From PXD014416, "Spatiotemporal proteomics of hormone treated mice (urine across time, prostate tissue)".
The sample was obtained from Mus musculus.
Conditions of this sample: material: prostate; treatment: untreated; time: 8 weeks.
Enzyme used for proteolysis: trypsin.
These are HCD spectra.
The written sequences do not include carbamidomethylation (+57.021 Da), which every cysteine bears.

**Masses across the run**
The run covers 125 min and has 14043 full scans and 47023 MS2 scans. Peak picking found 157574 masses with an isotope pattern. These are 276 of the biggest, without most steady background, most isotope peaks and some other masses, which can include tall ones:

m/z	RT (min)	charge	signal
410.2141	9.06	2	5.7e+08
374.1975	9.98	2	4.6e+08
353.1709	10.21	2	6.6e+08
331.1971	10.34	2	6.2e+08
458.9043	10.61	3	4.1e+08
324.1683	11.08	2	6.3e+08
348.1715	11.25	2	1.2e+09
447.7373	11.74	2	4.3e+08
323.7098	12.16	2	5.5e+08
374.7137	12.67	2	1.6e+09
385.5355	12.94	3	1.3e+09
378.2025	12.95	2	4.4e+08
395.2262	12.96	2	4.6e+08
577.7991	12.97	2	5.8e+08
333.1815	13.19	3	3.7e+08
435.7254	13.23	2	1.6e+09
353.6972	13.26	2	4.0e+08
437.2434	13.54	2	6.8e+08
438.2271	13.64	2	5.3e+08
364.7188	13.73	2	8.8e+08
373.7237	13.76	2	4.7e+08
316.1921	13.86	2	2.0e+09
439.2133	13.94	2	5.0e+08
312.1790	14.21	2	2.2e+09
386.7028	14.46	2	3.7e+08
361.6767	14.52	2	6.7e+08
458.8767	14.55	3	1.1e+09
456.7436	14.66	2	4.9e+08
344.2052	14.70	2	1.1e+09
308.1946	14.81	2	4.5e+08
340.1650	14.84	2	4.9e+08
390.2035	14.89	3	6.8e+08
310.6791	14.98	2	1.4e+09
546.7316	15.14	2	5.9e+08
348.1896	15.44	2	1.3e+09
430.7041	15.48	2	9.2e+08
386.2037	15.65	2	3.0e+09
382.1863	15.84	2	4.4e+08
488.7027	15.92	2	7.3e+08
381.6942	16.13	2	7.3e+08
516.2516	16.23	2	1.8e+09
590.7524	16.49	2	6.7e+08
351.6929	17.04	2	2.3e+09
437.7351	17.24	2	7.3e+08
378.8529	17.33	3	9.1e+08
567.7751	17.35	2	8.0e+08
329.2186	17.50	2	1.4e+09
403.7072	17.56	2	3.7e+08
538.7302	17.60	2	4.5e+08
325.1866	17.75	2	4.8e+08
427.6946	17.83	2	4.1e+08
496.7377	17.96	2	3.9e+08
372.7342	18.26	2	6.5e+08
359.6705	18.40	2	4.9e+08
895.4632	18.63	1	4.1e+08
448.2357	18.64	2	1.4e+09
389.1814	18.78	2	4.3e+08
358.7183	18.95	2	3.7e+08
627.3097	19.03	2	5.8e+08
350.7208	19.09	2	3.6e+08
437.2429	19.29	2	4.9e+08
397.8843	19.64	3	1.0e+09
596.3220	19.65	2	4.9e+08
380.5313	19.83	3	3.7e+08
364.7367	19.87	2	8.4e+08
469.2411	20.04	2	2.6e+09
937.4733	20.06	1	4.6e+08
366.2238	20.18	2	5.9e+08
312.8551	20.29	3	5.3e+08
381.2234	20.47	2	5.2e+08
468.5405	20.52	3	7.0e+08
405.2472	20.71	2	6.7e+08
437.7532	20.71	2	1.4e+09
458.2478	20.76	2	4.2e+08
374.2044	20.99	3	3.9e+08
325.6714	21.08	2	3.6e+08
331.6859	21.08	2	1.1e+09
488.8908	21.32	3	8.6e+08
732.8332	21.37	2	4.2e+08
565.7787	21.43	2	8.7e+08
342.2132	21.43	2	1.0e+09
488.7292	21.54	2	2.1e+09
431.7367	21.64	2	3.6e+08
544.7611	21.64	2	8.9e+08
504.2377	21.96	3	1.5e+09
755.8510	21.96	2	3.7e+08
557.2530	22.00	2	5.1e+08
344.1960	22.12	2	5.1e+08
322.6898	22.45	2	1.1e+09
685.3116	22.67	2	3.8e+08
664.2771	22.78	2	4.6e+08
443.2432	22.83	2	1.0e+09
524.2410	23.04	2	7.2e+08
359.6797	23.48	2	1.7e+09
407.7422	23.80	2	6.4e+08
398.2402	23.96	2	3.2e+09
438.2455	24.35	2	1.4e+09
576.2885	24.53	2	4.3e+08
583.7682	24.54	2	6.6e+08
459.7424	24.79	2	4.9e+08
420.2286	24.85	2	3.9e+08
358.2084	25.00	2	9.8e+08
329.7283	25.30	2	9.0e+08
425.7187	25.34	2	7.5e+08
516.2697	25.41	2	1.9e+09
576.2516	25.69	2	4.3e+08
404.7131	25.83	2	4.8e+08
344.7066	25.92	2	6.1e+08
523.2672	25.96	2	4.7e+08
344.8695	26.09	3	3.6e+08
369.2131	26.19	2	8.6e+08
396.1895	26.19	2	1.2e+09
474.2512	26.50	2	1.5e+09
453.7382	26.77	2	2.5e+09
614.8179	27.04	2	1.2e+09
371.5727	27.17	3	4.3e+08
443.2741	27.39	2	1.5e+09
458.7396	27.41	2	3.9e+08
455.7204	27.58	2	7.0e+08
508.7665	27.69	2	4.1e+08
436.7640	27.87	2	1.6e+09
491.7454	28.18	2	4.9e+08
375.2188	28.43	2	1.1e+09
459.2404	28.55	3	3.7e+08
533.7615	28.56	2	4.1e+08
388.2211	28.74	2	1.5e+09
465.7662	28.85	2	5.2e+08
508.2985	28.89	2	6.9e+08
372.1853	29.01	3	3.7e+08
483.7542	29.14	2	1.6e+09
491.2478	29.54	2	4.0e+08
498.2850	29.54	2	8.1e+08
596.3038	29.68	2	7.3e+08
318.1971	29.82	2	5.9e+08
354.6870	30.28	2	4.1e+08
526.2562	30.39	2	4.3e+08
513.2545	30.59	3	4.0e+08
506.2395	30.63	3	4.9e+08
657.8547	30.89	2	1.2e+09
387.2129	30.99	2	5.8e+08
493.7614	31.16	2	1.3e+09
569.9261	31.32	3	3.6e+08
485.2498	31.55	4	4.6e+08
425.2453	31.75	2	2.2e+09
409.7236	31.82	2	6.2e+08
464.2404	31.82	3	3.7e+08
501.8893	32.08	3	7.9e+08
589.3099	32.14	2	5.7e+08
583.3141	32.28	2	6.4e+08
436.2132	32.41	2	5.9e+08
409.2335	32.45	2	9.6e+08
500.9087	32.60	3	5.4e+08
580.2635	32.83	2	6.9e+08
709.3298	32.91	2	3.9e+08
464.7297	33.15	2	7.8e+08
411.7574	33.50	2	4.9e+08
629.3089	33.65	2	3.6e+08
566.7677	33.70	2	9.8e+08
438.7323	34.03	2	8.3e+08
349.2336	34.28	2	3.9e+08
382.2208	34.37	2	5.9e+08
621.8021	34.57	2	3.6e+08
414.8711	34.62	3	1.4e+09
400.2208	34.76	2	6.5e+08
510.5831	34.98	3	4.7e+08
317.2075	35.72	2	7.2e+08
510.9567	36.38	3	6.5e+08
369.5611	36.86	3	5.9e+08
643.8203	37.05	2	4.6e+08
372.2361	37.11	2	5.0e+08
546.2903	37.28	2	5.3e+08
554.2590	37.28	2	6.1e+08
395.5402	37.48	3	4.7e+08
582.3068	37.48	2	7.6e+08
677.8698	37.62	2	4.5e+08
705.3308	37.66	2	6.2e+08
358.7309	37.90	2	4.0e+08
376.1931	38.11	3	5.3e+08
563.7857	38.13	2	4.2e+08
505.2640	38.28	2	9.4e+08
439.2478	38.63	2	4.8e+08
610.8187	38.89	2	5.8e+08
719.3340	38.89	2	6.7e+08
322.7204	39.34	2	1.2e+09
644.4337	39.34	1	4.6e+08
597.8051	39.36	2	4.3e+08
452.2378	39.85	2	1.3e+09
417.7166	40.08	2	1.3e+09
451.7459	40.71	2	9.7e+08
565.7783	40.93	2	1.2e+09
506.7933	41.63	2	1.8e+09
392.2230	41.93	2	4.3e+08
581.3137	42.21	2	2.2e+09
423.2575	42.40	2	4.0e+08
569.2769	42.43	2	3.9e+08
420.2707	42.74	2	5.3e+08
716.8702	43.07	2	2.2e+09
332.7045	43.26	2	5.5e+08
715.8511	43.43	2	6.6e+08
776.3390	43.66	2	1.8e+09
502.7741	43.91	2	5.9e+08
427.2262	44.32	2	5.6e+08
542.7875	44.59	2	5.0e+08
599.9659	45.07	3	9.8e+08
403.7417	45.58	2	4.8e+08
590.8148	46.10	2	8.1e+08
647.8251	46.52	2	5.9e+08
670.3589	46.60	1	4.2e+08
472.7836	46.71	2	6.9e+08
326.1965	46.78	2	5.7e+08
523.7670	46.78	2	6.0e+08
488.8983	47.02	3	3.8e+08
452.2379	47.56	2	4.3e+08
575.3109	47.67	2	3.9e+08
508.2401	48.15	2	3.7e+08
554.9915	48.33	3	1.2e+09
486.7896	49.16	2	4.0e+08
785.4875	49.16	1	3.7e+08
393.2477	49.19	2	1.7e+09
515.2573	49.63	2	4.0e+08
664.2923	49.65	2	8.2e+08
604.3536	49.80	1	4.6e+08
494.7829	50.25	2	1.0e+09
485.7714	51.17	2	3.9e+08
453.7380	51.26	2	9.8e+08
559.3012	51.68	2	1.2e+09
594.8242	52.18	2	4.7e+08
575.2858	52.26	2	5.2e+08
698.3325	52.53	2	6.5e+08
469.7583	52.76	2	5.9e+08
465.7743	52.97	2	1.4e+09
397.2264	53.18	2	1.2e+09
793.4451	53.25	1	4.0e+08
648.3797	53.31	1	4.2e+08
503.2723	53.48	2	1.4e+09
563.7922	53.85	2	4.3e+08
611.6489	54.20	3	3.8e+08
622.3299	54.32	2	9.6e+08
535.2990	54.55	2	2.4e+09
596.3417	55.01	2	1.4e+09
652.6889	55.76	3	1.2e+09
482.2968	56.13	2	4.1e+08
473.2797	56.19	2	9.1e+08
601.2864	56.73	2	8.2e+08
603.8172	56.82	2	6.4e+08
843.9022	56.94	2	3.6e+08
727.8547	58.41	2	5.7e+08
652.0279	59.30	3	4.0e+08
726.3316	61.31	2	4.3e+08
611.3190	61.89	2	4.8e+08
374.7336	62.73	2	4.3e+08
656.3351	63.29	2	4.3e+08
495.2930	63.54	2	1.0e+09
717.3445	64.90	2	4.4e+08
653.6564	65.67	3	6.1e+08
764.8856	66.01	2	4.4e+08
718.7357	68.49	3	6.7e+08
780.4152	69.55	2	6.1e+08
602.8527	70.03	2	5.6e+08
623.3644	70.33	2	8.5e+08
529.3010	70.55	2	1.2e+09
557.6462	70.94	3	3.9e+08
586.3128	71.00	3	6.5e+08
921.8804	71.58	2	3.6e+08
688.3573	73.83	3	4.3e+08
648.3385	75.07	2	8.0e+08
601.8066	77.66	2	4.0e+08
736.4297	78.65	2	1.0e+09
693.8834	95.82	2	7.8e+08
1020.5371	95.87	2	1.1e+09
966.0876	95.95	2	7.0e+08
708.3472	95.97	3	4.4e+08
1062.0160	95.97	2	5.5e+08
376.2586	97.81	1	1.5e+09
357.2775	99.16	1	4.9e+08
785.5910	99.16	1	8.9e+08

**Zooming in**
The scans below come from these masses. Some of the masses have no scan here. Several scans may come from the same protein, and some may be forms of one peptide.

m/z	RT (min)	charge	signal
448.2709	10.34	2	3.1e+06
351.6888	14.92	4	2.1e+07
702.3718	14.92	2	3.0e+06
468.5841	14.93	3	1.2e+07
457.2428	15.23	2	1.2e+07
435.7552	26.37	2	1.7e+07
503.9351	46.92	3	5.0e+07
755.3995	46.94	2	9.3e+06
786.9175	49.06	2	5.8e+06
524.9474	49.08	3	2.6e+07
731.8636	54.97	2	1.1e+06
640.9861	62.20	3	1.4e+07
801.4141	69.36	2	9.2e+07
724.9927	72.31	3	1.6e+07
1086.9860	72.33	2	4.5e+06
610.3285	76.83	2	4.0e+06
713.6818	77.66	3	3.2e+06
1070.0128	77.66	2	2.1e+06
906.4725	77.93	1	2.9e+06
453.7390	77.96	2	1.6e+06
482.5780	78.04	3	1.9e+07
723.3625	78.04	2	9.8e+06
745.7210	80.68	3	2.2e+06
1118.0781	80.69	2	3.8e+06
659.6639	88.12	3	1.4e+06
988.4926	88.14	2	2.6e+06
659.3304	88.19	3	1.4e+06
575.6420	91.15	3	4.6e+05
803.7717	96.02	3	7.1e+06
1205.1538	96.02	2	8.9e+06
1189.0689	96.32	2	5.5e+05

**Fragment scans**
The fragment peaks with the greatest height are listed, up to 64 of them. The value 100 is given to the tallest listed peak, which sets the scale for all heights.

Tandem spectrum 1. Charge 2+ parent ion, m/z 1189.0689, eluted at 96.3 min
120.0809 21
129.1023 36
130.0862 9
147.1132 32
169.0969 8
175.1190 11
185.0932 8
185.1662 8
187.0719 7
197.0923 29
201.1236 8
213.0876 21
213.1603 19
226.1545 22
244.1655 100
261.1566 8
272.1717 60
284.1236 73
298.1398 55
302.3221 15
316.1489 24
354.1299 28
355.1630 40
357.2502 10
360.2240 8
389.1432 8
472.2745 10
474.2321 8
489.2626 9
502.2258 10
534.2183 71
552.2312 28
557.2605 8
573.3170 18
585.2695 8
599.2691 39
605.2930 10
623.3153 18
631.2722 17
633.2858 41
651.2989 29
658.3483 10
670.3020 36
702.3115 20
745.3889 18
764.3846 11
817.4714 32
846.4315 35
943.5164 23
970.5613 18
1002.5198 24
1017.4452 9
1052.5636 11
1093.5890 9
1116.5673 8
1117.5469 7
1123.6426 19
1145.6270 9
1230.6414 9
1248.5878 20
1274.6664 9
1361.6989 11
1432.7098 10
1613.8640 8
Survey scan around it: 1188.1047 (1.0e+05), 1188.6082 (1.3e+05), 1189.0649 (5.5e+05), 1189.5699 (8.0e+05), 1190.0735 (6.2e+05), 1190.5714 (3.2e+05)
Call: (ac)-ATTPDAAFEALMNGVTSWDLPK (confident)
Source protein: TRPM8 channel-associated factor 2 (Tcaf2, Q921K8)
Peaks accounted for: 147.1132 -> y1 | 244.1655 -> y2 | 357.2502 -> y3 | 472.2745 -> y4 | 658.3483 -> y5 | 745.3889 -> y6 | 846.4315 -> y7 | 1002.5198 -> y9 | 1116.5673 -> y10 | 316.1489 -> b3 | 599.2691 -> b6 | 670.3020 -> b7 | 1017.4452 -> b10 | 129.1023 -> y1-H2O | 130.0862 -> y1-NH3 | 226.1545 -> y2-H2O | 197.0923 -> b2-H2O | 298.1398 -> b3-H2O | 284.1236 -> int(PDA) | 355.1630 -> int(PDAA) | 389.1432 -> int(SWD) | 474.2321 -> int(VTSW) | 502.2258 -> int(SWDL) | 631.2722 -> int(PDAAFE) | 120.0809 -> imm(F)

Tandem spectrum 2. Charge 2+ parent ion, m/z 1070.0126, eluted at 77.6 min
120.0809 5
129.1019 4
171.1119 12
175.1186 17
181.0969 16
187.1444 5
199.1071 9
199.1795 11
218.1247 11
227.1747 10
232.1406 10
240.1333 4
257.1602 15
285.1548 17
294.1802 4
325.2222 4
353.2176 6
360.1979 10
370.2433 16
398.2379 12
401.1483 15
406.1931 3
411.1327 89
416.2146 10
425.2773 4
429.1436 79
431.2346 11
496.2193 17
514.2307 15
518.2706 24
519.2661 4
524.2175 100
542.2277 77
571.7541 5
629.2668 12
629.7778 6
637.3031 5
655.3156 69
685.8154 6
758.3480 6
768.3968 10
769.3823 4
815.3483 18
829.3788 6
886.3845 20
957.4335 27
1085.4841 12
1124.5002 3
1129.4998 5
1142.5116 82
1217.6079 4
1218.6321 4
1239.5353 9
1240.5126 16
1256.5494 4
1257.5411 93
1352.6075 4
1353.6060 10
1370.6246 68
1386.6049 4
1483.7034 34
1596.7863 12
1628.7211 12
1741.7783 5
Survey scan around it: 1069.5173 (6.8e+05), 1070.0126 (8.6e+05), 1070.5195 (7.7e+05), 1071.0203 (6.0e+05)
Call: GGGLLIGGQAWNWASQHGSDK (probable)
Source protein: TRPM8 channel-associated factor 2 (Tcaf2, Q921K8)
Peaks accounted for: 406.1931 -> y4 | 758.3480 -> y7 | 829.3788 -> y8 | 1129.4998 -> y10 | 1386.6049 -> y12 | 1628.7211 -> y15 | 1741.7783 -> y16 | 285.1548 -> b4 | 398.2379 -> b5 | 1596.7863 -> b16 | 129.1019 -> y1-H2O | 257.1602 -> a4 | 370.2433 -> a5

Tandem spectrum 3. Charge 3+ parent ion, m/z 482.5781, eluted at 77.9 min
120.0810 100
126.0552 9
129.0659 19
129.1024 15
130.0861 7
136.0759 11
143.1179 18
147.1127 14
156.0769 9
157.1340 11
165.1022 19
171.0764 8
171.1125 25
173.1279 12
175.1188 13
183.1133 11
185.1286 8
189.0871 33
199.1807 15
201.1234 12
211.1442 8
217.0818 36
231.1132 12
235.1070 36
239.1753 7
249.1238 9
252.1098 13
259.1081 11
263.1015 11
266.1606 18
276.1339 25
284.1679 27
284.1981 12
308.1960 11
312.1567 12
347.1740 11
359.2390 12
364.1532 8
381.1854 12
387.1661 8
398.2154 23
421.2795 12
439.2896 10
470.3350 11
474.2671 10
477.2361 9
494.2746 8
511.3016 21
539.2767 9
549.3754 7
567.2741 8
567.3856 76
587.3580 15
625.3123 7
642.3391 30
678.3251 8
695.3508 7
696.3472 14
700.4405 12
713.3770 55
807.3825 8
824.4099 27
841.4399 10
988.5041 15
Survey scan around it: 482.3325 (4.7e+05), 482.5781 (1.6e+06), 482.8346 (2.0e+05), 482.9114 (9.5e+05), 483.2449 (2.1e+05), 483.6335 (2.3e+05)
Call: GALSEFQAMLNHK (confident)
Source protein: TRPM8 channel-associated factor 2 (Tcaf2, Q921K8)
Peaks accounted for: 147.1127 -> y1 | 398.2154 -> y3 | 511.3016 -> y4 | 642.3391 -> y5 | 713.3770 -> y6 | 841.4399 -> y7 | 988.5041 -> y8 | 129.0659 -> b2 | 129.1024 -> y1-H2O | 130.0861 -> y1-NH3 | 266.1606 -> y2-H2O | 381.1854 -> y3-NH3 | 494.2746 -> y4-NH3 | 625.3123 -> y5-NH3 | 696.3472 -> y6-NH3 | 824.4099 -> y7-NH3 | 347.1740 -> int(FQA) | 364.1532 -> int(SEF) | 477.2361 -> int(LSEF) | 120.0810 -> imm(F)

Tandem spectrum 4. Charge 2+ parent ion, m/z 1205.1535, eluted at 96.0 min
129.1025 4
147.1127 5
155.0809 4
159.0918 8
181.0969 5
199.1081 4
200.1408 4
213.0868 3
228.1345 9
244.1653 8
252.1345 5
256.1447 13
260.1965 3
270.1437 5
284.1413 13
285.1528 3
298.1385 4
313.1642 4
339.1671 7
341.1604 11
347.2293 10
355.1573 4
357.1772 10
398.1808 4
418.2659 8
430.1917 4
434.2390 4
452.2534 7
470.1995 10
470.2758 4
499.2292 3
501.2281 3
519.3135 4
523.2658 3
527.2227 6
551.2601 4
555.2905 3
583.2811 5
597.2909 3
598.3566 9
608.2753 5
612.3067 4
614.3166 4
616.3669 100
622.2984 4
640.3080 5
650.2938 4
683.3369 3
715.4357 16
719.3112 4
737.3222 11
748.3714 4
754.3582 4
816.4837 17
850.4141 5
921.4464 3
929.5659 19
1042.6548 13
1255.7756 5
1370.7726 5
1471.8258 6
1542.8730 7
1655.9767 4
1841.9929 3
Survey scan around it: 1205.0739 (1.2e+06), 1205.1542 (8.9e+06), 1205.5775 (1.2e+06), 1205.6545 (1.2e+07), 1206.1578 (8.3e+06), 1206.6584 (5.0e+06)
Call: NLGPWGELATDNVILTVPTASLK (confident)
Source protein: TRPM8 channel-associated factor 2 (Tcaf2, Q921K8)
Peaks accounted for: 147.1127 -> y1 | 260.1965 -> y2 | 347.2293 -> y3 | 418.2659 -> y4 | 519.3135 -> y5 | 616.3669 -> y6 | 715.4357 -> y7 | 816.4837 -> y8 | 929.5659 -> y9 | 1042.6548 -> y10 | 1471.8258 -> y14 | 1542.8730 -> y15 | 228.1345 -> b2 | 285.1528 -> b3 | 754.3582 -> b7 | 129.1025 -> y1-H2O | 598.3566 -> y6-H2O | 551.2601 -> b5-NH3 | 737.3222 -> b7-NH3 | 850.4141 -> b8-NH3 | 921.4464 -> b9-NH3 | 200.1408 -> a2 | 155.0809 -> int(GP) | 181.0969 -> int(PT-H2O) | 199.1081 -> int(PT) | 252.1345 -> int(PTA-H2O) | 256.1447 -> int(PW-CO) | 270.1437 -> int(PTA) | 284.1413 -> int(PW) | 341.1604 -> int(GPW) | 357.1772 -> int(PTAS) | 398.1808 -> int(GPWG) | 430.1917 -> int(TDNV) | 470.1995 -> int(PWGE) | 159.0918 -> imm(W)

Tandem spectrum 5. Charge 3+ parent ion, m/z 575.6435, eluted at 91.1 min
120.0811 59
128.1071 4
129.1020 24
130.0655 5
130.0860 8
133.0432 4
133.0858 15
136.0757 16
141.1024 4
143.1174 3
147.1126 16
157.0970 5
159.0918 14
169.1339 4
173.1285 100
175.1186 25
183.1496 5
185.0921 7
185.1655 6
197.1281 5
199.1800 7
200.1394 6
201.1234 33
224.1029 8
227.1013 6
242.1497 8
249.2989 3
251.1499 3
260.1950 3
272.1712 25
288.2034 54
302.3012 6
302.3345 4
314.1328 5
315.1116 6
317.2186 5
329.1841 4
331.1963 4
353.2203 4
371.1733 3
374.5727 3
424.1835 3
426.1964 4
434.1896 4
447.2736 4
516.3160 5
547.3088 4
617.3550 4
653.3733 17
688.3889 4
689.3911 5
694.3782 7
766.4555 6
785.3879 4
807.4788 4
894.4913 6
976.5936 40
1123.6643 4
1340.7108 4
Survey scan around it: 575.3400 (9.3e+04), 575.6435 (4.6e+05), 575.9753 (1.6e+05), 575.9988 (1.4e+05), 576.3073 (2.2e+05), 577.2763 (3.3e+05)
Call: TVSPGCFPILHIDIR (confident)
Source protein: TRPM8 channel-associated factor 2 (Tcaf2, Q921K8)
Peaks accounted for: 175.1186 -> y1 | 288.2034 -> y2 | 516.3160 -> y4 | 653.3733 -> y5 | 766.4555 -> y6 | 976.5936 -> y8 | 1123.6643 -> y9 | 1340.7108 -> y11 | 201.1234 -> b2 | 173.1285 -> a2 | 157.0970 -> int(SP-CO) | 185.0921 -> int(SP) | 251.1499 -> int(LH) | 315.1116 -> int(PGC) | 120.0811 -> imm(F) | 133.0432 -> imm(C(cam))

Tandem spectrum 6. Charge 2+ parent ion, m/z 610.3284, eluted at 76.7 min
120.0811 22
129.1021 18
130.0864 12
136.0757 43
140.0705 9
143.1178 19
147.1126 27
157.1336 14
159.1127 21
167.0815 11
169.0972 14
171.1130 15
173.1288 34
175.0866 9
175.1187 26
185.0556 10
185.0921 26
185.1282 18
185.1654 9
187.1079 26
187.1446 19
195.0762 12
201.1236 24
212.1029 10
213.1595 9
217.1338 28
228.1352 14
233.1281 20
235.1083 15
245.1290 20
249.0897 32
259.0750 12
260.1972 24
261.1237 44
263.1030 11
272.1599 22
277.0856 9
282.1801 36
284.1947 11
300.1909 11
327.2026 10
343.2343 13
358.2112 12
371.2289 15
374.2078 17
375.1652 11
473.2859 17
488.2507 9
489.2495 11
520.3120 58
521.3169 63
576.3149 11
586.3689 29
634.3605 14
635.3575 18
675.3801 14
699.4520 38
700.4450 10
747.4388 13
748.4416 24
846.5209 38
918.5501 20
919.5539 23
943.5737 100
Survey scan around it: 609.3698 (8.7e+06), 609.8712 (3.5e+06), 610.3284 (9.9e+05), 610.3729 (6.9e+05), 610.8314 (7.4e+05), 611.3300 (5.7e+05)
Call: M(ox)EPFLLNAIR (confident)
Source protein: TRPM8 channel-associated factor 2 (Tcaf2, Q921K8)
Peaks accounted for: 175.1187 -> y1 | 473.2859 -> y4 | 586.3689 -> y5 | 699.4520 -> y6 | 846.5209 -> y7 | 943.5737 -> y8 | 277.0856 -> b2 | 259.0750 -> b2-H2O | 249.0897 -> a2 | 358.2112 -> int(PFL) | 120.0811 -> imm(F)
Looks chimeric with: VSLAVLNPYIK, 2+, precursor 608.87. Ions: 147.1126 -> y1 | 187.1079 -> b2 | 260.1972 -> y2 | 300.1909 -> b3 | 371.2289 -> b4 | 520.3120 -> y4 | 634.3605 -> y5 | 747.4388 -> y6

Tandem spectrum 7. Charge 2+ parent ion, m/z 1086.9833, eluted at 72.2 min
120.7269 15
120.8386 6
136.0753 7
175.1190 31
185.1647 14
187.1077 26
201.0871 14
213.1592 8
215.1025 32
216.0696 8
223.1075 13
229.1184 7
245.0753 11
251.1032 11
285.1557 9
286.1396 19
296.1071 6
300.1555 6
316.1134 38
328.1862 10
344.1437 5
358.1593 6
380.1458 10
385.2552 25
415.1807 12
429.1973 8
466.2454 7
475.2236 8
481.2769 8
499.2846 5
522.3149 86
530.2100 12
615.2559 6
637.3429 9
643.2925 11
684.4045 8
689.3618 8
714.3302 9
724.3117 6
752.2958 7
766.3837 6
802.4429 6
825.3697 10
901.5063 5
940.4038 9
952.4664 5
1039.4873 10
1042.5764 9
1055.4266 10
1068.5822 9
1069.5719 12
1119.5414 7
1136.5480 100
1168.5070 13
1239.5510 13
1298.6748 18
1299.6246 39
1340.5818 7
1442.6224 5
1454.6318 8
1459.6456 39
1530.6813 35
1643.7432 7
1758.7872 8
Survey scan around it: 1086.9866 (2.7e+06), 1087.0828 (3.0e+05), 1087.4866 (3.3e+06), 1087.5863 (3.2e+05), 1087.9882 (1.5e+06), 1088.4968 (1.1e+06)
Call: DVAEDLACYPSWEDHPLR (confident)
Source protein: TRPM8 channel-associated factor 2 (Tcaf2, Q921K8)
Peaks accounted for: 175.1190 -> y1 | 385.2552 -> y3 | 522.3149 -> y4 | 637.3429 -> y5 | 766.3837 -> y6 | 952.4664 -> y7 | 1039.4873 -> y8 | 1136.5480 -> y9 | 1459.6456 -> y11 | 1530.6813 -> y12 | 1758.7872 -> y14 | 215.1025 -> b2 | 286.1396 -> b3 | 415.1807 -> b4 | 530.2100 -> b5 | 643.2925 -> b6 | 714.3302 -> b7 | 1442.6224 -> y11-NH3 | 187.1077 -> a2 | 201.0871 -> int(AE) | 229.1184 -> int(DL) | 245.0753 -> int(ED) | 300.1555 -> int(VAE) | 316.1134 -> int(AED) | 358.1593 -> int(EDL) | 429.1973 -> int(AEDL) | 752.2958 -> int(PSWEDH) | 136.0753 -> imm(Y)

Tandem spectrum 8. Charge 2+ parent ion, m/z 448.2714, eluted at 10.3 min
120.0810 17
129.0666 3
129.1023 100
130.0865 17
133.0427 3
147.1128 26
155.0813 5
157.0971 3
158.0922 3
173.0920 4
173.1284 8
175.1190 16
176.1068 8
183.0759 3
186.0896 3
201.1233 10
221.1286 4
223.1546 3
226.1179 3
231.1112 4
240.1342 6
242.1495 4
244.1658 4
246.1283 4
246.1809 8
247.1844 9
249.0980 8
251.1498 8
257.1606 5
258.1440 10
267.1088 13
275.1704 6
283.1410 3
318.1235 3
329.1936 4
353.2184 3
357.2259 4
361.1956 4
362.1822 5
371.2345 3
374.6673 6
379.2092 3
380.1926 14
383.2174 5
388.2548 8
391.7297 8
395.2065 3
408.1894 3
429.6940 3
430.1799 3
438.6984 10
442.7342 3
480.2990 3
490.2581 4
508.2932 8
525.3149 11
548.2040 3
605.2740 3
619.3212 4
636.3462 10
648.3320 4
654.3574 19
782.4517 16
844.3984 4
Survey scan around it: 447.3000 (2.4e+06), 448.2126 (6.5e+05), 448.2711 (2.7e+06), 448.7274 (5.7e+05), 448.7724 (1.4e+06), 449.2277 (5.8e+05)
Call: IKEHLQK (confident)
Source protein: TRPM8 channel-associated factor 2 (Tcaf2, Q921K8) (or a close relative)
Peaks accounted for: 147.1128 -> y1 | 275.1704 -> y2 | 388.2548 -> y3 | 525.3149 -> y4 | 654.3574 -> y5 | 782.4517 -> y6 | 391.7297 -> y6 2+ | 508.2932 -> b4 | 129.1023 -> y1-H2O | 130.0865 -> y1-NH3 | 257.1606 -> y2-H2O | 258.1440 -> y2-NH3 | 636.3462 -> y5-H2O | 383.2174 -> y6-NH3 2+ | 353.2184 -> b3-H2O | 362.1822 -> int(EHL-H2O) | 379.2092 -> int(HLQ) | 380.1926 -> int(EHL) | 395.2065 -> int(KEH)

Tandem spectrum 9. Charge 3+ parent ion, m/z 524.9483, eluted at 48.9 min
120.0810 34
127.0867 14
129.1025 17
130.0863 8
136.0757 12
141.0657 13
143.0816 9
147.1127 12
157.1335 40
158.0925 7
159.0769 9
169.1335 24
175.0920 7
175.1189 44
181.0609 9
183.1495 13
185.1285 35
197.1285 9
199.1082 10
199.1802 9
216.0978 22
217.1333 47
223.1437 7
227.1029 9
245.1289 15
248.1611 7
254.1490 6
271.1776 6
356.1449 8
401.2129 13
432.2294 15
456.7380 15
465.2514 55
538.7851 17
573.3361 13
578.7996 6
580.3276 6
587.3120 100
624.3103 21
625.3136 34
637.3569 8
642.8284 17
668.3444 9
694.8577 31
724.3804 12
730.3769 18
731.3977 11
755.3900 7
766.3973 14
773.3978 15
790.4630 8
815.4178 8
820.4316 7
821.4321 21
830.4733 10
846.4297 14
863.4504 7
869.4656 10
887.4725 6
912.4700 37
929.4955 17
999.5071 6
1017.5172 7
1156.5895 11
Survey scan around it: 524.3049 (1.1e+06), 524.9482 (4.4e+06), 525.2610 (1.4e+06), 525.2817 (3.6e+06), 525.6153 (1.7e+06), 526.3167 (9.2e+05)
Call: LASQPFPFQRPER (confident)
Source protein: TRPM8 channel-associated factor 2 (Tcaf2, Q921K8)
Peaks accounted for: 175.1189 -> y1 | 401.2129 -> y3 | 929.4955 -> y7 | 465.2514 -> y7 2+ | 538.7851 -> y8 2+ | 587.3120 -> y9 2+ | 694.8577 -> y11 2+ | 730.3769 -> y12 2+ | 185.1285 -> b2 | 158.0925 -> y1-NH3 | 668.3444 -> y5-NH3 | 815.4178 -> y6-NH3 | 912.4700 -> y7-NH3 | 456.7380 -> y7-NH3 2+ | 1156.5895 -> y9-NH3 | 578.7996 -> y9-NH3 2+ | 642.8284 -> y10-NH3 2+ | 254.1490 -> b3-H2O | 157.1335 -> a2 | 141.0657 -> int(AS-H2O) | 159.0769 -> int(AS) | 199.1082 -> int(PE-CO) | 216.0978 -> int(SQ) | 217.1333 -> int(PF-CO) | 227.1029 -> int(PE) | 245.1289 -> int(PF) | 120.0810 -> imm(F)

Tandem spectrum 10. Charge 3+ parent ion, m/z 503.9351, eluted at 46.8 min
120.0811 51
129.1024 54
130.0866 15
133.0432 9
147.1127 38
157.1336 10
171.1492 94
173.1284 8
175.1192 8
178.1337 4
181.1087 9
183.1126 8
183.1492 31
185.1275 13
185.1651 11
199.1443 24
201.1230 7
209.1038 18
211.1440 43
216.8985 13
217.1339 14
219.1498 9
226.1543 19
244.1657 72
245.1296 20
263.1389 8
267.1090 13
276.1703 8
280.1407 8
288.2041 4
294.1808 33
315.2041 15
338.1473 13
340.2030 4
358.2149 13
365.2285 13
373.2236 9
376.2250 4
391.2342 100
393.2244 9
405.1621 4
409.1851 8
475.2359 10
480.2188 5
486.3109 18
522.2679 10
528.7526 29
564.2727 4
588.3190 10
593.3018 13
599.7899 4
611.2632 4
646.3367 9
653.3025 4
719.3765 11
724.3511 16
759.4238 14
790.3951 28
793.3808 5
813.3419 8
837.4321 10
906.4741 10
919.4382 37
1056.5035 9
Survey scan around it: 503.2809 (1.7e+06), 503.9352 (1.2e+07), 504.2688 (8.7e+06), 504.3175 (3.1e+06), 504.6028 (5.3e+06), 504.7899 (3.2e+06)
Call: VVLAAHEAMLCAPK (confident)
Source protein: TRPM8 channel-associated factor 2 (Tcaf2, Q921K8)
Peaks accounted for: 147.1127 -> y1 | 244.1657 -> y2 | 315.2041 -> y3 | 475.2359 -> y4 | 588.3190 -> y5 | 790.3951 -> y7 | 919.4382 -> y8 | 1056.5035 -> y9 | 528.7526 -> y9 2+ | 564.2727 -> y10 2+ | 599.7899 -> y11 2+ | 199.1443 -> b2 | 129.1024 -> y1-H2O | 130.0866 -> y1-NH3 | 226.1543 -> y2-H2O | 171.1492 -> a2 | 280.1407 -> int(AAH) | 338.1473 -> int(AHE) | 393.2244 -> int(LAAH) | 405.1621 -> int(MLC) | 409.1851 -> int(AAHE) | 133.0432 -> imm(C(cam))

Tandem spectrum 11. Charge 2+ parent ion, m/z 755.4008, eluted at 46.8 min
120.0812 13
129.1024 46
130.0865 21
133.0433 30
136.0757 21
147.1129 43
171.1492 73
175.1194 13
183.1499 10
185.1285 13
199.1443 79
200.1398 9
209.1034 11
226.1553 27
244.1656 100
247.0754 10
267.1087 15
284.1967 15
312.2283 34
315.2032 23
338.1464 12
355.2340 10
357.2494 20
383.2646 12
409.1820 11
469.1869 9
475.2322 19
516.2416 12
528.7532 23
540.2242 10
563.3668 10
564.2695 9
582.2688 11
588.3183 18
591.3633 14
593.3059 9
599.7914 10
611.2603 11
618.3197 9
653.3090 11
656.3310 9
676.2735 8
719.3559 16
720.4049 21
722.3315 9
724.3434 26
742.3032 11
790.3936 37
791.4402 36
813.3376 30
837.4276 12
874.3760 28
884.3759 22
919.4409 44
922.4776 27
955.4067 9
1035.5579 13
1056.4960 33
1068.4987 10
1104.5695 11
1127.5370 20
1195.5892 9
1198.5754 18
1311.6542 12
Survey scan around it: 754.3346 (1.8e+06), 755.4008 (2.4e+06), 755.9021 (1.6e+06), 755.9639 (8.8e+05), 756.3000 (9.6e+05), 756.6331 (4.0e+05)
The same neutral mass as scan 10, in a different charge state and at about the same time. Shared peaks include scan 10's y4, y5, y7, y8, y9, y9 2+, y10 2+ and y11 2+.
Call: VVLAAHEAMLCAPK (confident)
Source protein: TRPM8 channel-associated factor 2 (Tcaf2, Q921K8)
Peaks accounted for: 147.1129 -> y1 | 244.1656 -> y2 | 315.2032 -> y3 | 475.2322 -> y4 | 588.3183 -> y5 | 719.3559 -> y6 | 790.3936 -> y7 | 919.4409 -> y8 | 1056.4960 -> y9 | 528.7532 -> y9 2+ | 1127.5370 -> y10 | 564.2695 -> y10 2+ | 1198.5754 -> y11 | 599.7914 -> y11 2+ | 1311.6542 -> y12 | 656.3310 -> y12 2+ | 199.1443 -> b2 | 312.2283 -> b3 | 383.2646 -> b4 | 591.3633 -> b6 | 720.4049 -> b7 | 791.4402 -> b8 | 922.4776 -> b9 | 1035.5579 -> b10 | 1195.5892 -> b11 | 129.1024 -> y1-H2O | 130.0865 -> y1-NH3 | 226.1553 -> y2-H2O | 171.1492 -> a2 | 563.3668 -> a6 | 185.1285 -> int(LA) | 209.1034 -> int(AH) | 267.1087 -> int(HE) | 284.1967 -> int(VLA) | 338.1464 -> int(AHE) | 355.2340 -> int(VLAA) | 409.1820 -> int(AAHE) | 469.1869 -> int(HEAM) | 133.0433 -> imm(C(cam))

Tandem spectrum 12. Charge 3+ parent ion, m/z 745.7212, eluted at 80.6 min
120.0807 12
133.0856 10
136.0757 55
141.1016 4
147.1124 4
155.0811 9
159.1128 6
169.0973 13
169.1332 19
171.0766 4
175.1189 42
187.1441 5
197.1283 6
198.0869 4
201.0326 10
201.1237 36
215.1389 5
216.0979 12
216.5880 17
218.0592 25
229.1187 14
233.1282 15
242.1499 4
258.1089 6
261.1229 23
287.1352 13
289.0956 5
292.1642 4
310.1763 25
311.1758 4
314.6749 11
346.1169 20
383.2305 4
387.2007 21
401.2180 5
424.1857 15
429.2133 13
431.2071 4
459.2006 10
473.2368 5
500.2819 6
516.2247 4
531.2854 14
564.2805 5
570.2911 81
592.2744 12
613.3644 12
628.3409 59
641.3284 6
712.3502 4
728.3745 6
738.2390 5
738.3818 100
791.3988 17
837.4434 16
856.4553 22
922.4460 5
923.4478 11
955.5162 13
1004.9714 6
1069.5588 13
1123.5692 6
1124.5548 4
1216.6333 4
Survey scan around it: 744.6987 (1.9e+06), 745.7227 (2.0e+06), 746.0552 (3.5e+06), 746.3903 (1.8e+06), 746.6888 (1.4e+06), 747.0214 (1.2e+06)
Call: GCQLGPVSVTITNAVPAPYYK (confident)
Source protein: TRPM8 channel-associated factor 2 (Tcaf2, Q921K8)
Peaks accounted for: 147.1124 -> y1 | 310.1763 -> y2 | 473.2368 -> y3 | 570.2911 -> y4 | 641.3284 -> y5 | 738.3818 -> y6 | 837.4434 -> y7 | 1123.5692 -> y10 | 218.0592 -> b2 | 346.1169 -> b3 | 459.2006 -> b4 | 516.2247 -> b5 | 712.3502 -> b7 | 292.1642 -> y2-H2O | 431.2071 -> a4 | 287.1352 -> int(TNA) | 383.2305 -> int(PVSV) | 424.1857 -> int(PYY) | 429.2133 -> int(PAPY) | 592.2744 -> int(PAPYY) | 136.0757 -> imm(Y)

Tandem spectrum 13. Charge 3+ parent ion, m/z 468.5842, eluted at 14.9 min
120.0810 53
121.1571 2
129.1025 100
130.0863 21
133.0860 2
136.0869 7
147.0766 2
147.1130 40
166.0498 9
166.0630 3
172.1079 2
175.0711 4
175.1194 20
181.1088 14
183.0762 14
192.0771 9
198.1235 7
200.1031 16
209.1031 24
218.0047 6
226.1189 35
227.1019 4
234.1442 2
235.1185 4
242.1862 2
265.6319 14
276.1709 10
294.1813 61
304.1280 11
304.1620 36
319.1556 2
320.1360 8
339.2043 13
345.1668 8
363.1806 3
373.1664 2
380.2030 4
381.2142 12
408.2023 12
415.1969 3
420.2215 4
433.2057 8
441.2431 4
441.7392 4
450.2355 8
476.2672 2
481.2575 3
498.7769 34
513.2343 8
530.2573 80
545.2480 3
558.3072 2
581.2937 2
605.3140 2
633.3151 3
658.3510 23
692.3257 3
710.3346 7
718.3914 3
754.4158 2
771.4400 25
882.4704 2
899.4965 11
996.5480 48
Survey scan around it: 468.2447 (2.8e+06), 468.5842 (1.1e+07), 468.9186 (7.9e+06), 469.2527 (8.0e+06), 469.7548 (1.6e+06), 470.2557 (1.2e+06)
Call: AQAHPQLKPEER (confident)
Source protein: TRPM8 channel-associated factor 2 (Tcaf2, Q921K8)
Peaks accounted for: 175.1194 -> y1 | 304.1620 -> y2 | 433.2057 -> y3 | 530.2573 -> y4 | 265.6319 -> y4 2+ | 658.3510 -> y5 | 771.4400 -> y6 | 899.4965 -> y7 | 996.5480 -> y8 | 498.7769 -> y8 2+ | 200.1031 -> b2 | 408.2023 -> b4 | 633.3151 -> b6 | 415.1969 -> y3-H2O | 513.2343 -> y4-NH3 | 754.4158 -> y6-NH3 | 882.4704 -> y7-NH3 | 441.2431 -> y7-H2O 2+ | 441.7392 -> y7-NH3 2+ | 558.3072 -> y9-H2O 2+ | 183.0762 -> b2-NH3 | 172.1079 -> a2 | 380.2030 -> a4 | 605.3140 -> a6 | 181.1088 -> int(AH-CO) | 198.1235 -> int(PQ-CO) | 209.1031 -> int(AH) | 226.1189 -> int(PQ) | 227.1019 -> int(PE) | 235.1185 -> int(HP) | 242.1862 -> int(LK) | 339.2043 -> int(PQL) | 363.1806 -> int(HPQ)

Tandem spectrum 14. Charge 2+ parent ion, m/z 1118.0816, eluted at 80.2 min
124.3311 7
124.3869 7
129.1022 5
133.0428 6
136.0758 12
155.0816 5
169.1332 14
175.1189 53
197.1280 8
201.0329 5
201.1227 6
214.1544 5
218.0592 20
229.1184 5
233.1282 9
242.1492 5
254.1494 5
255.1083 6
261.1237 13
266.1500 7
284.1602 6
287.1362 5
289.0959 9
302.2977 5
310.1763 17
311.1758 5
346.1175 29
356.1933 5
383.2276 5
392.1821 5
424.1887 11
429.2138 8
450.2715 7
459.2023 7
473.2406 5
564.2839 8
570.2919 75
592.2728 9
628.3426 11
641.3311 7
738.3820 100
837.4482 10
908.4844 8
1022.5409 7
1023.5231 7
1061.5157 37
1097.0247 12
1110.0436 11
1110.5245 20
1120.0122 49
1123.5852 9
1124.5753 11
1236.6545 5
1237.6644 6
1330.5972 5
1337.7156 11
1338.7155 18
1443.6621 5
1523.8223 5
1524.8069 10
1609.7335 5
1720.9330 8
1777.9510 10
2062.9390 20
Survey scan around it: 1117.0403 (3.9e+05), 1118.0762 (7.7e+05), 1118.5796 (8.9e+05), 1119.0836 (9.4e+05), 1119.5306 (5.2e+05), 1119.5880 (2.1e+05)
The same neutral mass as scan 12, at another charge and at about the same time. Recurring here: scan 12's b4, y2, y3, y4, y5, y6, y7 and y10.
Call: GCQLGPVSVTITNAVPAPYYK (confident)
Source protein: TRPM8 channel-associated factor 2 (Tcaf2, Q921K8)
Peaks accounted for: 310.1763 -> y2 | 473.2406 -> y3 | 570.2919 -> y4 | 641.3311 -> y5 | 738.3820 -> y6 | 837.4482 -> y7 | 908.4844 -> y8 | 1022.5409 -> y9 | 1123.5852 -> y10 | 1236.6545 -> y11 | 1337.7156 -> y12 | 1523.8223 -> y14 | 218.0592 -> b2 | 346.1175 -> b3 | 459.2023 -> b4 | 129.1022 -> y1-H2O | 254.1494 -> int(GPV) | 266.1500 -> int(PAP) | 284.1602 -> int(PVS) | 287.1362 -> int(TNA) | 383.2276 -> int(PVSV) | 424.1887 -> int(PYY) | 429.2138 -> int(PAPY) | 592.2728 -> int(PAPYY) | 133.0428 -> imm(C(cam)) | 136.0758 -> imm(Y) | 1237.6644 -> y11 M+1 | 1338.7155 -> y12 M+1

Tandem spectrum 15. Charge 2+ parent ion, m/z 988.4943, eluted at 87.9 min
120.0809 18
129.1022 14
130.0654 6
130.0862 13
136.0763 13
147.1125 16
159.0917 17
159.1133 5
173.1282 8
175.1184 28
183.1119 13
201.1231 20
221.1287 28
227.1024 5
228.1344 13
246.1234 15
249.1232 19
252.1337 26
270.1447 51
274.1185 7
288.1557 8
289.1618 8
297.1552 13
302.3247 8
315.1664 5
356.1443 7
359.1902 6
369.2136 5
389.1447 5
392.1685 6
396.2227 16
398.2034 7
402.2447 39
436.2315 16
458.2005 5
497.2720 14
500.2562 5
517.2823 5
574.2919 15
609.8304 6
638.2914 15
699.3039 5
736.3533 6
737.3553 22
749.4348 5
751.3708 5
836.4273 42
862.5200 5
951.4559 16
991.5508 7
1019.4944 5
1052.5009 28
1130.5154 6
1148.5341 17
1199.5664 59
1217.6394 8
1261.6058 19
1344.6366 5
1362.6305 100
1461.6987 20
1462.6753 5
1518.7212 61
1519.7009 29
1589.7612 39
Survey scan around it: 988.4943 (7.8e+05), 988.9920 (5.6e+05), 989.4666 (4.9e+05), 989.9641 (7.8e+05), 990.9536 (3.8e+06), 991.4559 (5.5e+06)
Call: VTSVAGVYFTDVYGDINR (confident)
Source protein: TRPM8 channel-associated factor 2 (Tcaf2, Q921K8)
Peaks accounted for: 175.1184 -> y1 | 289.1618 -> y2 | 402.2447 -> y3 | 574.2919 -> y5 | 737.3553 -> y6 | 836.4273 -> y7 | 951.4559 -> y8 | 1052.5009 -> y9 | 1199.5664 -> y10 | 1362.6305 -> y11 | 1461.6987 -> y12 | 1518.7212 -> y13 | 1589.7612 -> y14 | 201.1231 -> b2 | 288.1557 -> b3 | 1344.6366 -> y11-H2O | 183.1119 -> b2-H2O | 270.1447 -> b3-H2O | 369.2136 -> b4-H2O | 497.2720 -> b6-H2O | 173.1282 -> a2 | 221.1287 -> int(FT-CO) | 228.1344 -> int(IN) | 249.1232 -> int(FT) | 315.1664 -> int(SVAG) | 359.1902 -> int(TSVA) | 120.0809 -> imm(F) | 136.0763 -> imm(Y)

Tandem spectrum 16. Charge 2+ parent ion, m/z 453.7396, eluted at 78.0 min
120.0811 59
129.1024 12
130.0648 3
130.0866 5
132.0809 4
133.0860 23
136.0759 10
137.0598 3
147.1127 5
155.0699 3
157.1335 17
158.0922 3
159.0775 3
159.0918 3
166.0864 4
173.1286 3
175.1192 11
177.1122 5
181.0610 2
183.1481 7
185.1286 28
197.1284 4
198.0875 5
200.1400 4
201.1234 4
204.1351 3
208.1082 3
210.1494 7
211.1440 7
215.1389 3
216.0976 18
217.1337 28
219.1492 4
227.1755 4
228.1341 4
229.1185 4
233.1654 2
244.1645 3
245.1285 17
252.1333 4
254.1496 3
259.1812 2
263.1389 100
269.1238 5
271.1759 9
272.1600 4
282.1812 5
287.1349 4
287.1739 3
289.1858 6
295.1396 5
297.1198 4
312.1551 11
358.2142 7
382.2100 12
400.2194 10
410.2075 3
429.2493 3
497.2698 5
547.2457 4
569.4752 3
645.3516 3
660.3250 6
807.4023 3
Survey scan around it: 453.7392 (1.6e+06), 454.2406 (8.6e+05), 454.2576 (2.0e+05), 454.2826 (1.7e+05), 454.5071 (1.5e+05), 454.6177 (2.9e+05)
Call: LASQPFPF (confident)
Source protein: TRPM8 channel-associated factor 2 (Tcaf2, Q921K8)
Peaks accounted for: 166.0864 -> y1 | 263.1389 -> y2 | 410.2075 -> y3 | 185.1286 -> b2 | 272.1600 -> b3 | 400.2194 -> b4 | 497.2698 -> b5 | 245.1285 -> y2-H2O | 254.1496 -> b3-H2O | 382.2100 -> b4-H2O | 157.1335 -> a2 | 244.1645 -> a3 | 159.0775 -> int(AS) | 198.0875 -> int(SQ-H2O) | 216.0976 -> int(SQ) | 269.1238 -> int(ASQ-H2O) | 287.1349 -> int(ASQ) | 120.0811 -> imm(F)

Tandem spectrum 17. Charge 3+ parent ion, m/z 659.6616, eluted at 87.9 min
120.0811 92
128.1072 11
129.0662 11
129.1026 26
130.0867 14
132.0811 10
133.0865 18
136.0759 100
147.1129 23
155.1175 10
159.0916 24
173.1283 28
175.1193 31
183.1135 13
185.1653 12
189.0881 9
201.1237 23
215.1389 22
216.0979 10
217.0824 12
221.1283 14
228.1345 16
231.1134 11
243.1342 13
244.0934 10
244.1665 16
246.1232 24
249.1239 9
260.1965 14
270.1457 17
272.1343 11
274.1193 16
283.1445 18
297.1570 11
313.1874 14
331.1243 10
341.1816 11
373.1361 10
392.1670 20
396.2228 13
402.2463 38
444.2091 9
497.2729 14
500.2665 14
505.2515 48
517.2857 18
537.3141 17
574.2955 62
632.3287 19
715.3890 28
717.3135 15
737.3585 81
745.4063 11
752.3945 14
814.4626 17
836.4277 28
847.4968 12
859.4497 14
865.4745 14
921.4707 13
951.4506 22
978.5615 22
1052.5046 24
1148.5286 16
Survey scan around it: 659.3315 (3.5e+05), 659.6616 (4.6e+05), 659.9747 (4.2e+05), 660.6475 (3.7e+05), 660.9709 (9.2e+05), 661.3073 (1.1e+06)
Call: VTSVAGVYFTDVYGDINR picked at isotope +1 (probable)
Source protein: TRPM8 channel-associated factor 2 (Tcaf2, Q921K8)
Peaks accounted for: 175.1193 -> y1 | 402.2463 -> y3 | 574.2955 -> y5 | 737.3585 -> y6 | 836.4277 -> y7 | 951.4506 -> y8 | 1052.5046 -> y9 | 201.1237 -> b2 | 272.1343 -> y2-NH3 | 183.1135 -> b2-H2O | 270.1457 -> b3-H2O | 497.2729 -> b6-H2O | 173.1283 -> a2 | 129.0662 -> int(AG) | 189.0881 -> int(TS) | 217.0824 -> int(TD) | 221.1283 -> int(FT-CO) | 228.1345 -> int(IN) | 231.1134 -> int(FT-H2O) | 249.1239 -> int(FT) | 120.0811 -> imm(F) | 136.0759 -> imm(Y)

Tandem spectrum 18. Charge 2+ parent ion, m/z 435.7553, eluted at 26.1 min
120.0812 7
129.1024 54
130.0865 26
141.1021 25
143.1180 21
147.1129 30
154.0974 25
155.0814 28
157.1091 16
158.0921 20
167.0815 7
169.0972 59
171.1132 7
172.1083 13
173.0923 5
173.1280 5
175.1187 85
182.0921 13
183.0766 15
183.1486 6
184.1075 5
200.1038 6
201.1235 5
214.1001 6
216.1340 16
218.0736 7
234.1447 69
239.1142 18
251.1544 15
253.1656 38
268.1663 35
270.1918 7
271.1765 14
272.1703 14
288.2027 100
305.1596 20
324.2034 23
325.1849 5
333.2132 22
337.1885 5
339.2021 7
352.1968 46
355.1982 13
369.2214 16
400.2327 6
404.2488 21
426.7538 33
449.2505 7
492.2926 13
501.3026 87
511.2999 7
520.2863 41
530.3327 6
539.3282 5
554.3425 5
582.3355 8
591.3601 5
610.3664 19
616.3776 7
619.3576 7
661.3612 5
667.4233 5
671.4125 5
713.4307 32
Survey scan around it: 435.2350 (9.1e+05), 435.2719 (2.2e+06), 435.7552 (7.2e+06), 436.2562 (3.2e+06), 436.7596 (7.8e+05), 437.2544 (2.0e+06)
Call: QAGLPAVSK (confident)
Source protein: TRPM8 channel-associated factor 2 (Tcaf2, Q921K8)
Peaks accounted for: 147.1129 -> y1 | 234.1447 -> y2 | 333.2132 -> y3 | 404.2488 -> y4 | 501.3026 -> y5 | 251.1544 -> y5 2+ | 671.4125 -> y7 | 200.1038 -> b2 | 129.1024 -> y1-H2O | 130.0865 -> y1-NH3 | 216.1340 -> y2-H2O | 182.0921 -> b2-H2O | 183.0766 -> b2-NH3 | 239.1142 -> b3-H2O | 352.1968 -> b4-H2O | 449.2505 -> b5-H2O | 520.2863 -> b6-H2O | 619.3576 -> b7-H2O | 172.1083 -> a2 | 426.7538 -> prec-H2O 2+ | 268.1663 -> int(GLP) | 339.2021 -> int(AGLP) | 355.1982 -> int(PAVS)

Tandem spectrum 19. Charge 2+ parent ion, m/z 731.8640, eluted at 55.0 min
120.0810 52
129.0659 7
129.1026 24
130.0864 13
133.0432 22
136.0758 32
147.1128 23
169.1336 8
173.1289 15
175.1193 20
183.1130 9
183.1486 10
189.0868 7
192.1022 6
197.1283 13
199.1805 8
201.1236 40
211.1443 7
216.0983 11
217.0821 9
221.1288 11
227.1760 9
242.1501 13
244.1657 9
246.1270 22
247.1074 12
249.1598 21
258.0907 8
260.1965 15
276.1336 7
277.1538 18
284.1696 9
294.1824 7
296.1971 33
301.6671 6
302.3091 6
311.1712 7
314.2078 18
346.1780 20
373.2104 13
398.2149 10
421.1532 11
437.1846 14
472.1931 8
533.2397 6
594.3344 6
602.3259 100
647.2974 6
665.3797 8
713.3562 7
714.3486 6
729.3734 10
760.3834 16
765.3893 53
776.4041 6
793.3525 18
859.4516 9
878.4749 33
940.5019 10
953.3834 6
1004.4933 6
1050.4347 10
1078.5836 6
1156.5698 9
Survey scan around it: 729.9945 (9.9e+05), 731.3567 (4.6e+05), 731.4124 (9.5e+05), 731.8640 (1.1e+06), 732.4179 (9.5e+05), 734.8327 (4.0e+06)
Call: GALSEFQAM(ox)LNHK picked at isotope +1 (probable)
Source protein: TRPM8 channel-associated factor 2 (Tcaf2, Q921K8)
Peaks accounted for: 147.1128 -> y1 | 284.1696 -> y2 | 398.2149 -> y3 | 729.3734 -> y6 | 1004.4933 -> y8 | 129.0659 -> b2 | 242.1501 -> b3 | 129.1026 -> y1-H2O | 130.0864 -> y1-NH3 | 594.3344 -> y5-CH4SO | 940.5019 -> y8-CH4SO | 1156.5698 -> y10-CH4SO | 311.1712 -> b4-H2O | 120.0810 -> imm(F)

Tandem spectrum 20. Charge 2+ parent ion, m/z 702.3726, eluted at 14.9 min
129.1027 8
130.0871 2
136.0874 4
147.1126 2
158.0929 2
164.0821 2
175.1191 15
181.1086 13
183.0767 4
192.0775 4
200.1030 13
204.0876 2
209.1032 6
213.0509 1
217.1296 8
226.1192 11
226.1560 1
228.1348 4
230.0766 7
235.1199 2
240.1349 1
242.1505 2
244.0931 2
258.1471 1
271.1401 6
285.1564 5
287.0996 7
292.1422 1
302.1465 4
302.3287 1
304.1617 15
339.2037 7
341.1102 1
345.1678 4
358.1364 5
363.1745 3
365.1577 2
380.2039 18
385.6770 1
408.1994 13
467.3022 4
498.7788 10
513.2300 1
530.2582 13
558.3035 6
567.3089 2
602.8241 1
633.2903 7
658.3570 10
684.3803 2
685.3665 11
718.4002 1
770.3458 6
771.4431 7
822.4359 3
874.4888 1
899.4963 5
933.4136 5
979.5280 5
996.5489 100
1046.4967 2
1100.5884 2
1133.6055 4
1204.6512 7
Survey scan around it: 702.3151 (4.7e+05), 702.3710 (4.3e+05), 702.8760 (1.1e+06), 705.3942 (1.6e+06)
The same neutral mass as scan 13, at another charge and at about the same time. Recurring here: that scan's y1, y2, y4, y5, y6, y7, y8 and y8 2+.
Call: AQAHPQLKPEER (confident)
Source protein: TRPM8 channel-associated factor 2 (Tcaf2, Q921K8)
Peaks accounted for: 175.1191 -> y1 | 304.1617 -> y2 | 530.2582 -> y4 | 658.3570 -> y5 | 771.4431 -> y6 | 899.4963 -> y7 | 996.5489 -> y8 | 498.7788 -> y8 2+ | 1133.6055 -> y9 | 567.3089 -> y9 2+ | 1204.6512 -> y10 | 602.8241 -> y10 2+ | 200.1030 -> b2 | 271.1401 -> b3 | 408.1994 -> b4 | 874.4888 -> b8 | 1100.5884 -> b10 | 158.0929 -> y1-NH3 | 513.2300 -> y4-NH3 | 979.5280 -> y8-NH3 | 558.3035 -> y9-H2O 2+ | 183.0767 -> b2-NH3 | 380.2039 -> a4 | 181.1086 -> int(AH-CO) | 209.1032 -> int(AH) | 226.1192 -> int(PQ) | 226.1560 -> int(KP) | 235.1199 -> int(HP) | 242.1505 -> int(QL) | 339.2037 -> int(PQL)

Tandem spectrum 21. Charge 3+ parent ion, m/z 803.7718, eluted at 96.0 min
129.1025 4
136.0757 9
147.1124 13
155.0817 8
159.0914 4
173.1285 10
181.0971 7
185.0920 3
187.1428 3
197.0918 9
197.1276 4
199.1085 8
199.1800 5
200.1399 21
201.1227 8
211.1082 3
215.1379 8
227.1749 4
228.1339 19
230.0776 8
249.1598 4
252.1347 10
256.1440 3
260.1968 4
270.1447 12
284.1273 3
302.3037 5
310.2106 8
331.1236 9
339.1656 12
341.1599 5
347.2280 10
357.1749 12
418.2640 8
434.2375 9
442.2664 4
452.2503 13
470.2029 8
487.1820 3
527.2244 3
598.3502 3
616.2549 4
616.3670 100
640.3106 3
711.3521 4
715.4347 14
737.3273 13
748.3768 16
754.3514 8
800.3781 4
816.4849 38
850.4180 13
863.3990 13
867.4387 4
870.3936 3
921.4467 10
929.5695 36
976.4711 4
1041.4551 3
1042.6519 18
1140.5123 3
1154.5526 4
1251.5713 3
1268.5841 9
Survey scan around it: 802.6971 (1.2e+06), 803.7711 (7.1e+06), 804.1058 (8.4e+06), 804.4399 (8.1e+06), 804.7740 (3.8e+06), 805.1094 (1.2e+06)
The same neutral mass as scan 4, in a different charge state and at about the same time. Shared peaks include scan 4's y2, y3, y4, y6, y7, y8, y9 and y10.
Call: NLGPWGELATDNVILTVPTASLK (confident)
Source protein: TRPM8 channel-associated factor 2 (Tcaf2, Q921K8)
Peaks accounted for: 147.1124 -> y1 | 260.1968 -> y2 | 347.2280 -> y3 | 418.2640 -> y4 | 616.3670 -> y6 | 715.4347 -> y7 | 816.4849 -> y8 | 929.5695 -> y9 | 1042.6519 -> y10 | 228.1339 -> b2 | 754.3514 -> b7 | 867.4387 -> b8 | 1154.5526 -> b11 | 1268.5841 -> b12 | 129.1025 -> y1-H2O | 201.1227 -> y4-NH3 2+ | 598.3502 -> y6-H2O | 211.1082 -> b2-NH3 | 737.3273 -> b7-NH3 | 850.4180 -> b8-NH3 | 921.4467 -> b9-NH3 | 1251.5713 -> b12-NH3 | 200.1399 -> a2 | 155.0817 -> int(GP) | 181.0971 -> int(PT-H2O) | 187.1428 -> int(LT-CO) | 197.1276 -> int(VP) | 199.1085 -> int(PT) | 199.1800 -> int(IL-CO) | 215.1379 -> int(LT) | 227.1749 -> int(IL) | 230.0776 -> int(DN) | 252.1347 -> int(PTA-H2O) | 270.1447 -> int(PTA) | 331.1236 -> int(TDN) | 341.1599 -> int(GPW) | 357.1749 -> int(PTAS) | 470.2029 -> int(PWGE) | 159.0914 -> imm(W)

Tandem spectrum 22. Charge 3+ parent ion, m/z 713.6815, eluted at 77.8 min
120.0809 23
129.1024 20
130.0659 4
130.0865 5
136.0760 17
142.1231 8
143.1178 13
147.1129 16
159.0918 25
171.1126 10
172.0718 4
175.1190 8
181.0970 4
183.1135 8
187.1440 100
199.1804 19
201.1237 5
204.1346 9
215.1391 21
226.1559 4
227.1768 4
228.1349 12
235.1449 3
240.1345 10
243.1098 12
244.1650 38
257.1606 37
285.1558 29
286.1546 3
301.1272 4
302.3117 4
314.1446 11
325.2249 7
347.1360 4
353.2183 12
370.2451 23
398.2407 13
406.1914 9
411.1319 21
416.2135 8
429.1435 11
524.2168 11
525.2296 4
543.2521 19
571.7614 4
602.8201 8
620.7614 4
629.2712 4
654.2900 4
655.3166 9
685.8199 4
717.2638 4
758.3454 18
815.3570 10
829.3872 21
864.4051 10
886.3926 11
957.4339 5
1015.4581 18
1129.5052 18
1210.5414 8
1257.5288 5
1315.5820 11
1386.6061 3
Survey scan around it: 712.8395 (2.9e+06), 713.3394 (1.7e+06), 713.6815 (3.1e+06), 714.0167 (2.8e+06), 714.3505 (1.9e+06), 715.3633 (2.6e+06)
Same neutral mass as scan 2, at another charge and at about the same time. Shared peaks include scan 2's b4, b5, y4, y7, y8, y10 and y12.
Call: GGGLLIGGQAWNWASQHGSDK (confident)
Source protein: TRPM8 channel-associated factor 2 (Tcaf2, Q921K8)
Peaks accounted for: 147.1129 -> y1 | 406.1914 -> y4 | 543.2521 -> y5 | 758.3454 -> y7 | 829.3872 -> y8 | 1015.4581 -> y9 | 1129.5052 -> y10 | 1315.5820 -> y11 | 1386.6061 -> y12 | 172.0718 -> b3 | 285.1558 -> b4 | 398.2407 -> b5 | 129.1024 -> y1-H2O | 130.0865 -> y1-NH3 | 654.2900 -> y6-NH3 | 257.1606 -> a4 | 370.2451 -> a5 | 228.1349 -> int(GGL) | 243.1098 -> int(GGQ) | 314.1446 -> int(GGQA) | 159.0918 -> imm(W)

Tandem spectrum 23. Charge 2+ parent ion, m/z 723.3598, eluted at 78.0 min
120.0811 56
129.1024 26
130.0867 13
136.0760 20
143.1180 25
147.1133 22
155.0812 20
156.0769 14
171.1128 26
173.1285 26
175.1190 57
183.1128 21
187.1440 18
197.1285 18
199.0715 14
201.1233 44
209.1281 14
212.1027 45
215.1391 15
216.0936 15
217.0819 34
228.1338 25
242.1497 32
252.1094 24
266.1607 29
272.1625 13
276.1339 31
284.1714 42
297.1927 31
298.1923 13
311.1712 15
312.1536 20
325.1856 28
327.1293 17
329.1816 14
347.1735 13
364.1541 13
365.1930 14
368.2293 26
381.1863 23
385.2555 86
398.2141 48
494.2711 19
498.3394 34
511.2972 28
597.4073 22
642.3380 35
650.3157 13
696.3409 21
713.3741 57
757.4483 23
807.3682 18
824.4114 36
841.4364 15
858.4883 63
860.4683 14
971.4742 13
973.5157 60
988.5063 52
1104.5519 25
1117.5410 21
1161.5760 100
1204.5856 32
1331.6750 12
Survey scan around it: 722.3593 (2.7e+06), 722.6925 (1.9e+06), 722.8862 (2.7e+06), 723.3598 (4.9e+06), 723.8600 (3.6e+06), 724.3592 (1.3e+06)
Same neutral mass as scan 3, in a different charge state and at about the same time. Recurring here: that scan's y1, y3, y4, y5, y6, y7 and y8.
Call: GALSEFQAMLNHK (probable)
Source protein: TRPM8 channel-associated factor 2 (Tcaf2, Q921K8)
Peaks accounted for: 147.1133 -> y1 | 284.1714 -> y2 | 398.2141 -> y3 | 511.2972 -> y4 | 642.3380 -> y5 | 713.3741 -> y6 | 841.4364 -> y7 | 988.5063 -> y8 | 1117.5410 -> y9 | 1204.5856 -> y10 | 242.1497 -> b3 | 329.1816 -> b4 | 650.3157 -> b12 2+ | 129.1024 -> y1-H2O | 130.0867 -> y1-NH3 | 266.1607 -> y2-H2O | 381.1863 -> y3-NH3 | 494.2711 -> y4-NH3 | 696.3409 -> y6-NH3 | 824.4114 -> y7-NH3 | 971.4742 -> y8-NH3 | 311.1712 -> b4-H2O | 272.1625 -> int(ALS) | 347.1735 -> int(FQA) | 365.1930 -> int(LNH) | 120.0811 -> imm(F)
Looks chimeric with: LGIGMDTCVIPLR, 2+, precursor 722.89. Ions: 171.1128 -> b2 | 175.1190 -> y1 | 385.2555 -> y3 | 498.3394 -> y4 | 597.4073 -> y5 | 858.4883 -> y7 | 973.5157 -> y8 | 1104.5519 -> y9 | 1161.5760 -> y10 | 1331.6750 -> y12

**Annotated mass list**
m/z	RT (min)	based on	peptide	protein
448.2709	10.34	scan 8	IKEHLQK	Tcaf2 (or a close relative)
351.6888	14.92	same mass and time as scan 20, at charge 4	AQAHPQLKPEER	Tcaf2
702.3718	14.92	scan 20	AQAHPQLKPEER	Tcaf2
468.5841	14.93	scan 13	AQAHPQLKPEER	Tcaf2
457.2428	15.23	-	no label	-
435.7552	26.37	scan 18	QAGLPAVSK	Tcaf2
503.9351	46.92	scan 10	VVLAAHEAMLCAPK	Tcaf2
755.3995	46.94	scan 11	VVLAAHEAMLCAPK	Tcaf2
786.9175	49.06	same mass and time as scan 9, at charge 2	LASQPFPFQRPER	Tcaf2
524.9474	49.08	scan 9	LASQPFPFQRPER	Tcaf2
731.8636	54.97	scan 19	GALSEFQAM(ox)LNHK picked at isotope +1	Tcaf2
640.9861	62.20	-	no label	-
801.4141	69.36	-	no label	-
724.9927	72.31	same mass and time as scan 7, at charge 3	DVAEDLACYPSWEDHPLR	Tcaf2
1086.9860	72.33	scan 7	DVAEDLACYPSWEDHPLR	Tcaf2
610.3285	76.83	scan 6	M(ox)EPFLLNAIR	Tcaf2
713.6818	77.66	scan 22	GGGLLIGGQAWNWASQHGSDK	Tcaf2
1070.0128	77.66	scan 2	GGGLLIGGQAWNWASQHGSDK	Tcaf2
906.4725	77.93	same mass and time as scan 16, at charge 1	LASQPFPF	Tcaf2
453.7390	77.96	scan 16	LASQPFPF	Tcaf2
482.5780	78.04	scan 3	GALSEFQAMLNHK	Tcaf2
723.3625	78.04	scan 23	GALSEFQAMLNHK	Tcaf2
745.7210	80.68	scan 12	GCQLGPVSVTITNAVPAPYYK	Tcaf2
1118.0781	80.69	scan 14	GCQLGPVSVTITNAVPAPYYK	Tcaf2
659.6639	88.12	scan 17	VTSVAGVYFTDVYGDINR picked at isotope +1	Tcaf2
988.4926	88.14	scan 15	VTSVAGVYFTDVYGDINR	Tcaf2
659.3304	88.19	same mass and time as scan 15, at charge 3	VTSVAGVYFTDVYGDINR	Tcaf2
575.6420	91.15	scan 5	TVSPGCFPILHIDIR	Tcaf2
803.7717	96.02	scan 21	NLGPWGELATDNVILTVPTASLK	Tcaf2
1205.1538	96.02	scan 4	NLGPWGELATDNVILTVPTASLK	Tcaf2
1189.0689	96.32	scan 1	(ac)-ATTPDAAFEALMNGVTSWDLPK	Tcaf2

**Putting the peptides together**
- Scans 1, 2, 3, 4, 5, 6, 7, 8, 9, 10, 11, 12, 13, 14, 15, 16, 17, 18, 19, 20, 21, 22 and 23: 15 peptides of TRPM8 channel-associated factor 2 (Tcaf2, Q921K8). These scans cover residues 2-23, 146-166, 176-193, 269-292, 397-411, 417-429, 472-480, 622-642, 658-680, 702-714, 797-808, 812-818 and 896-913 of its 919 residues. 1 of the peptides could also come from a close relative.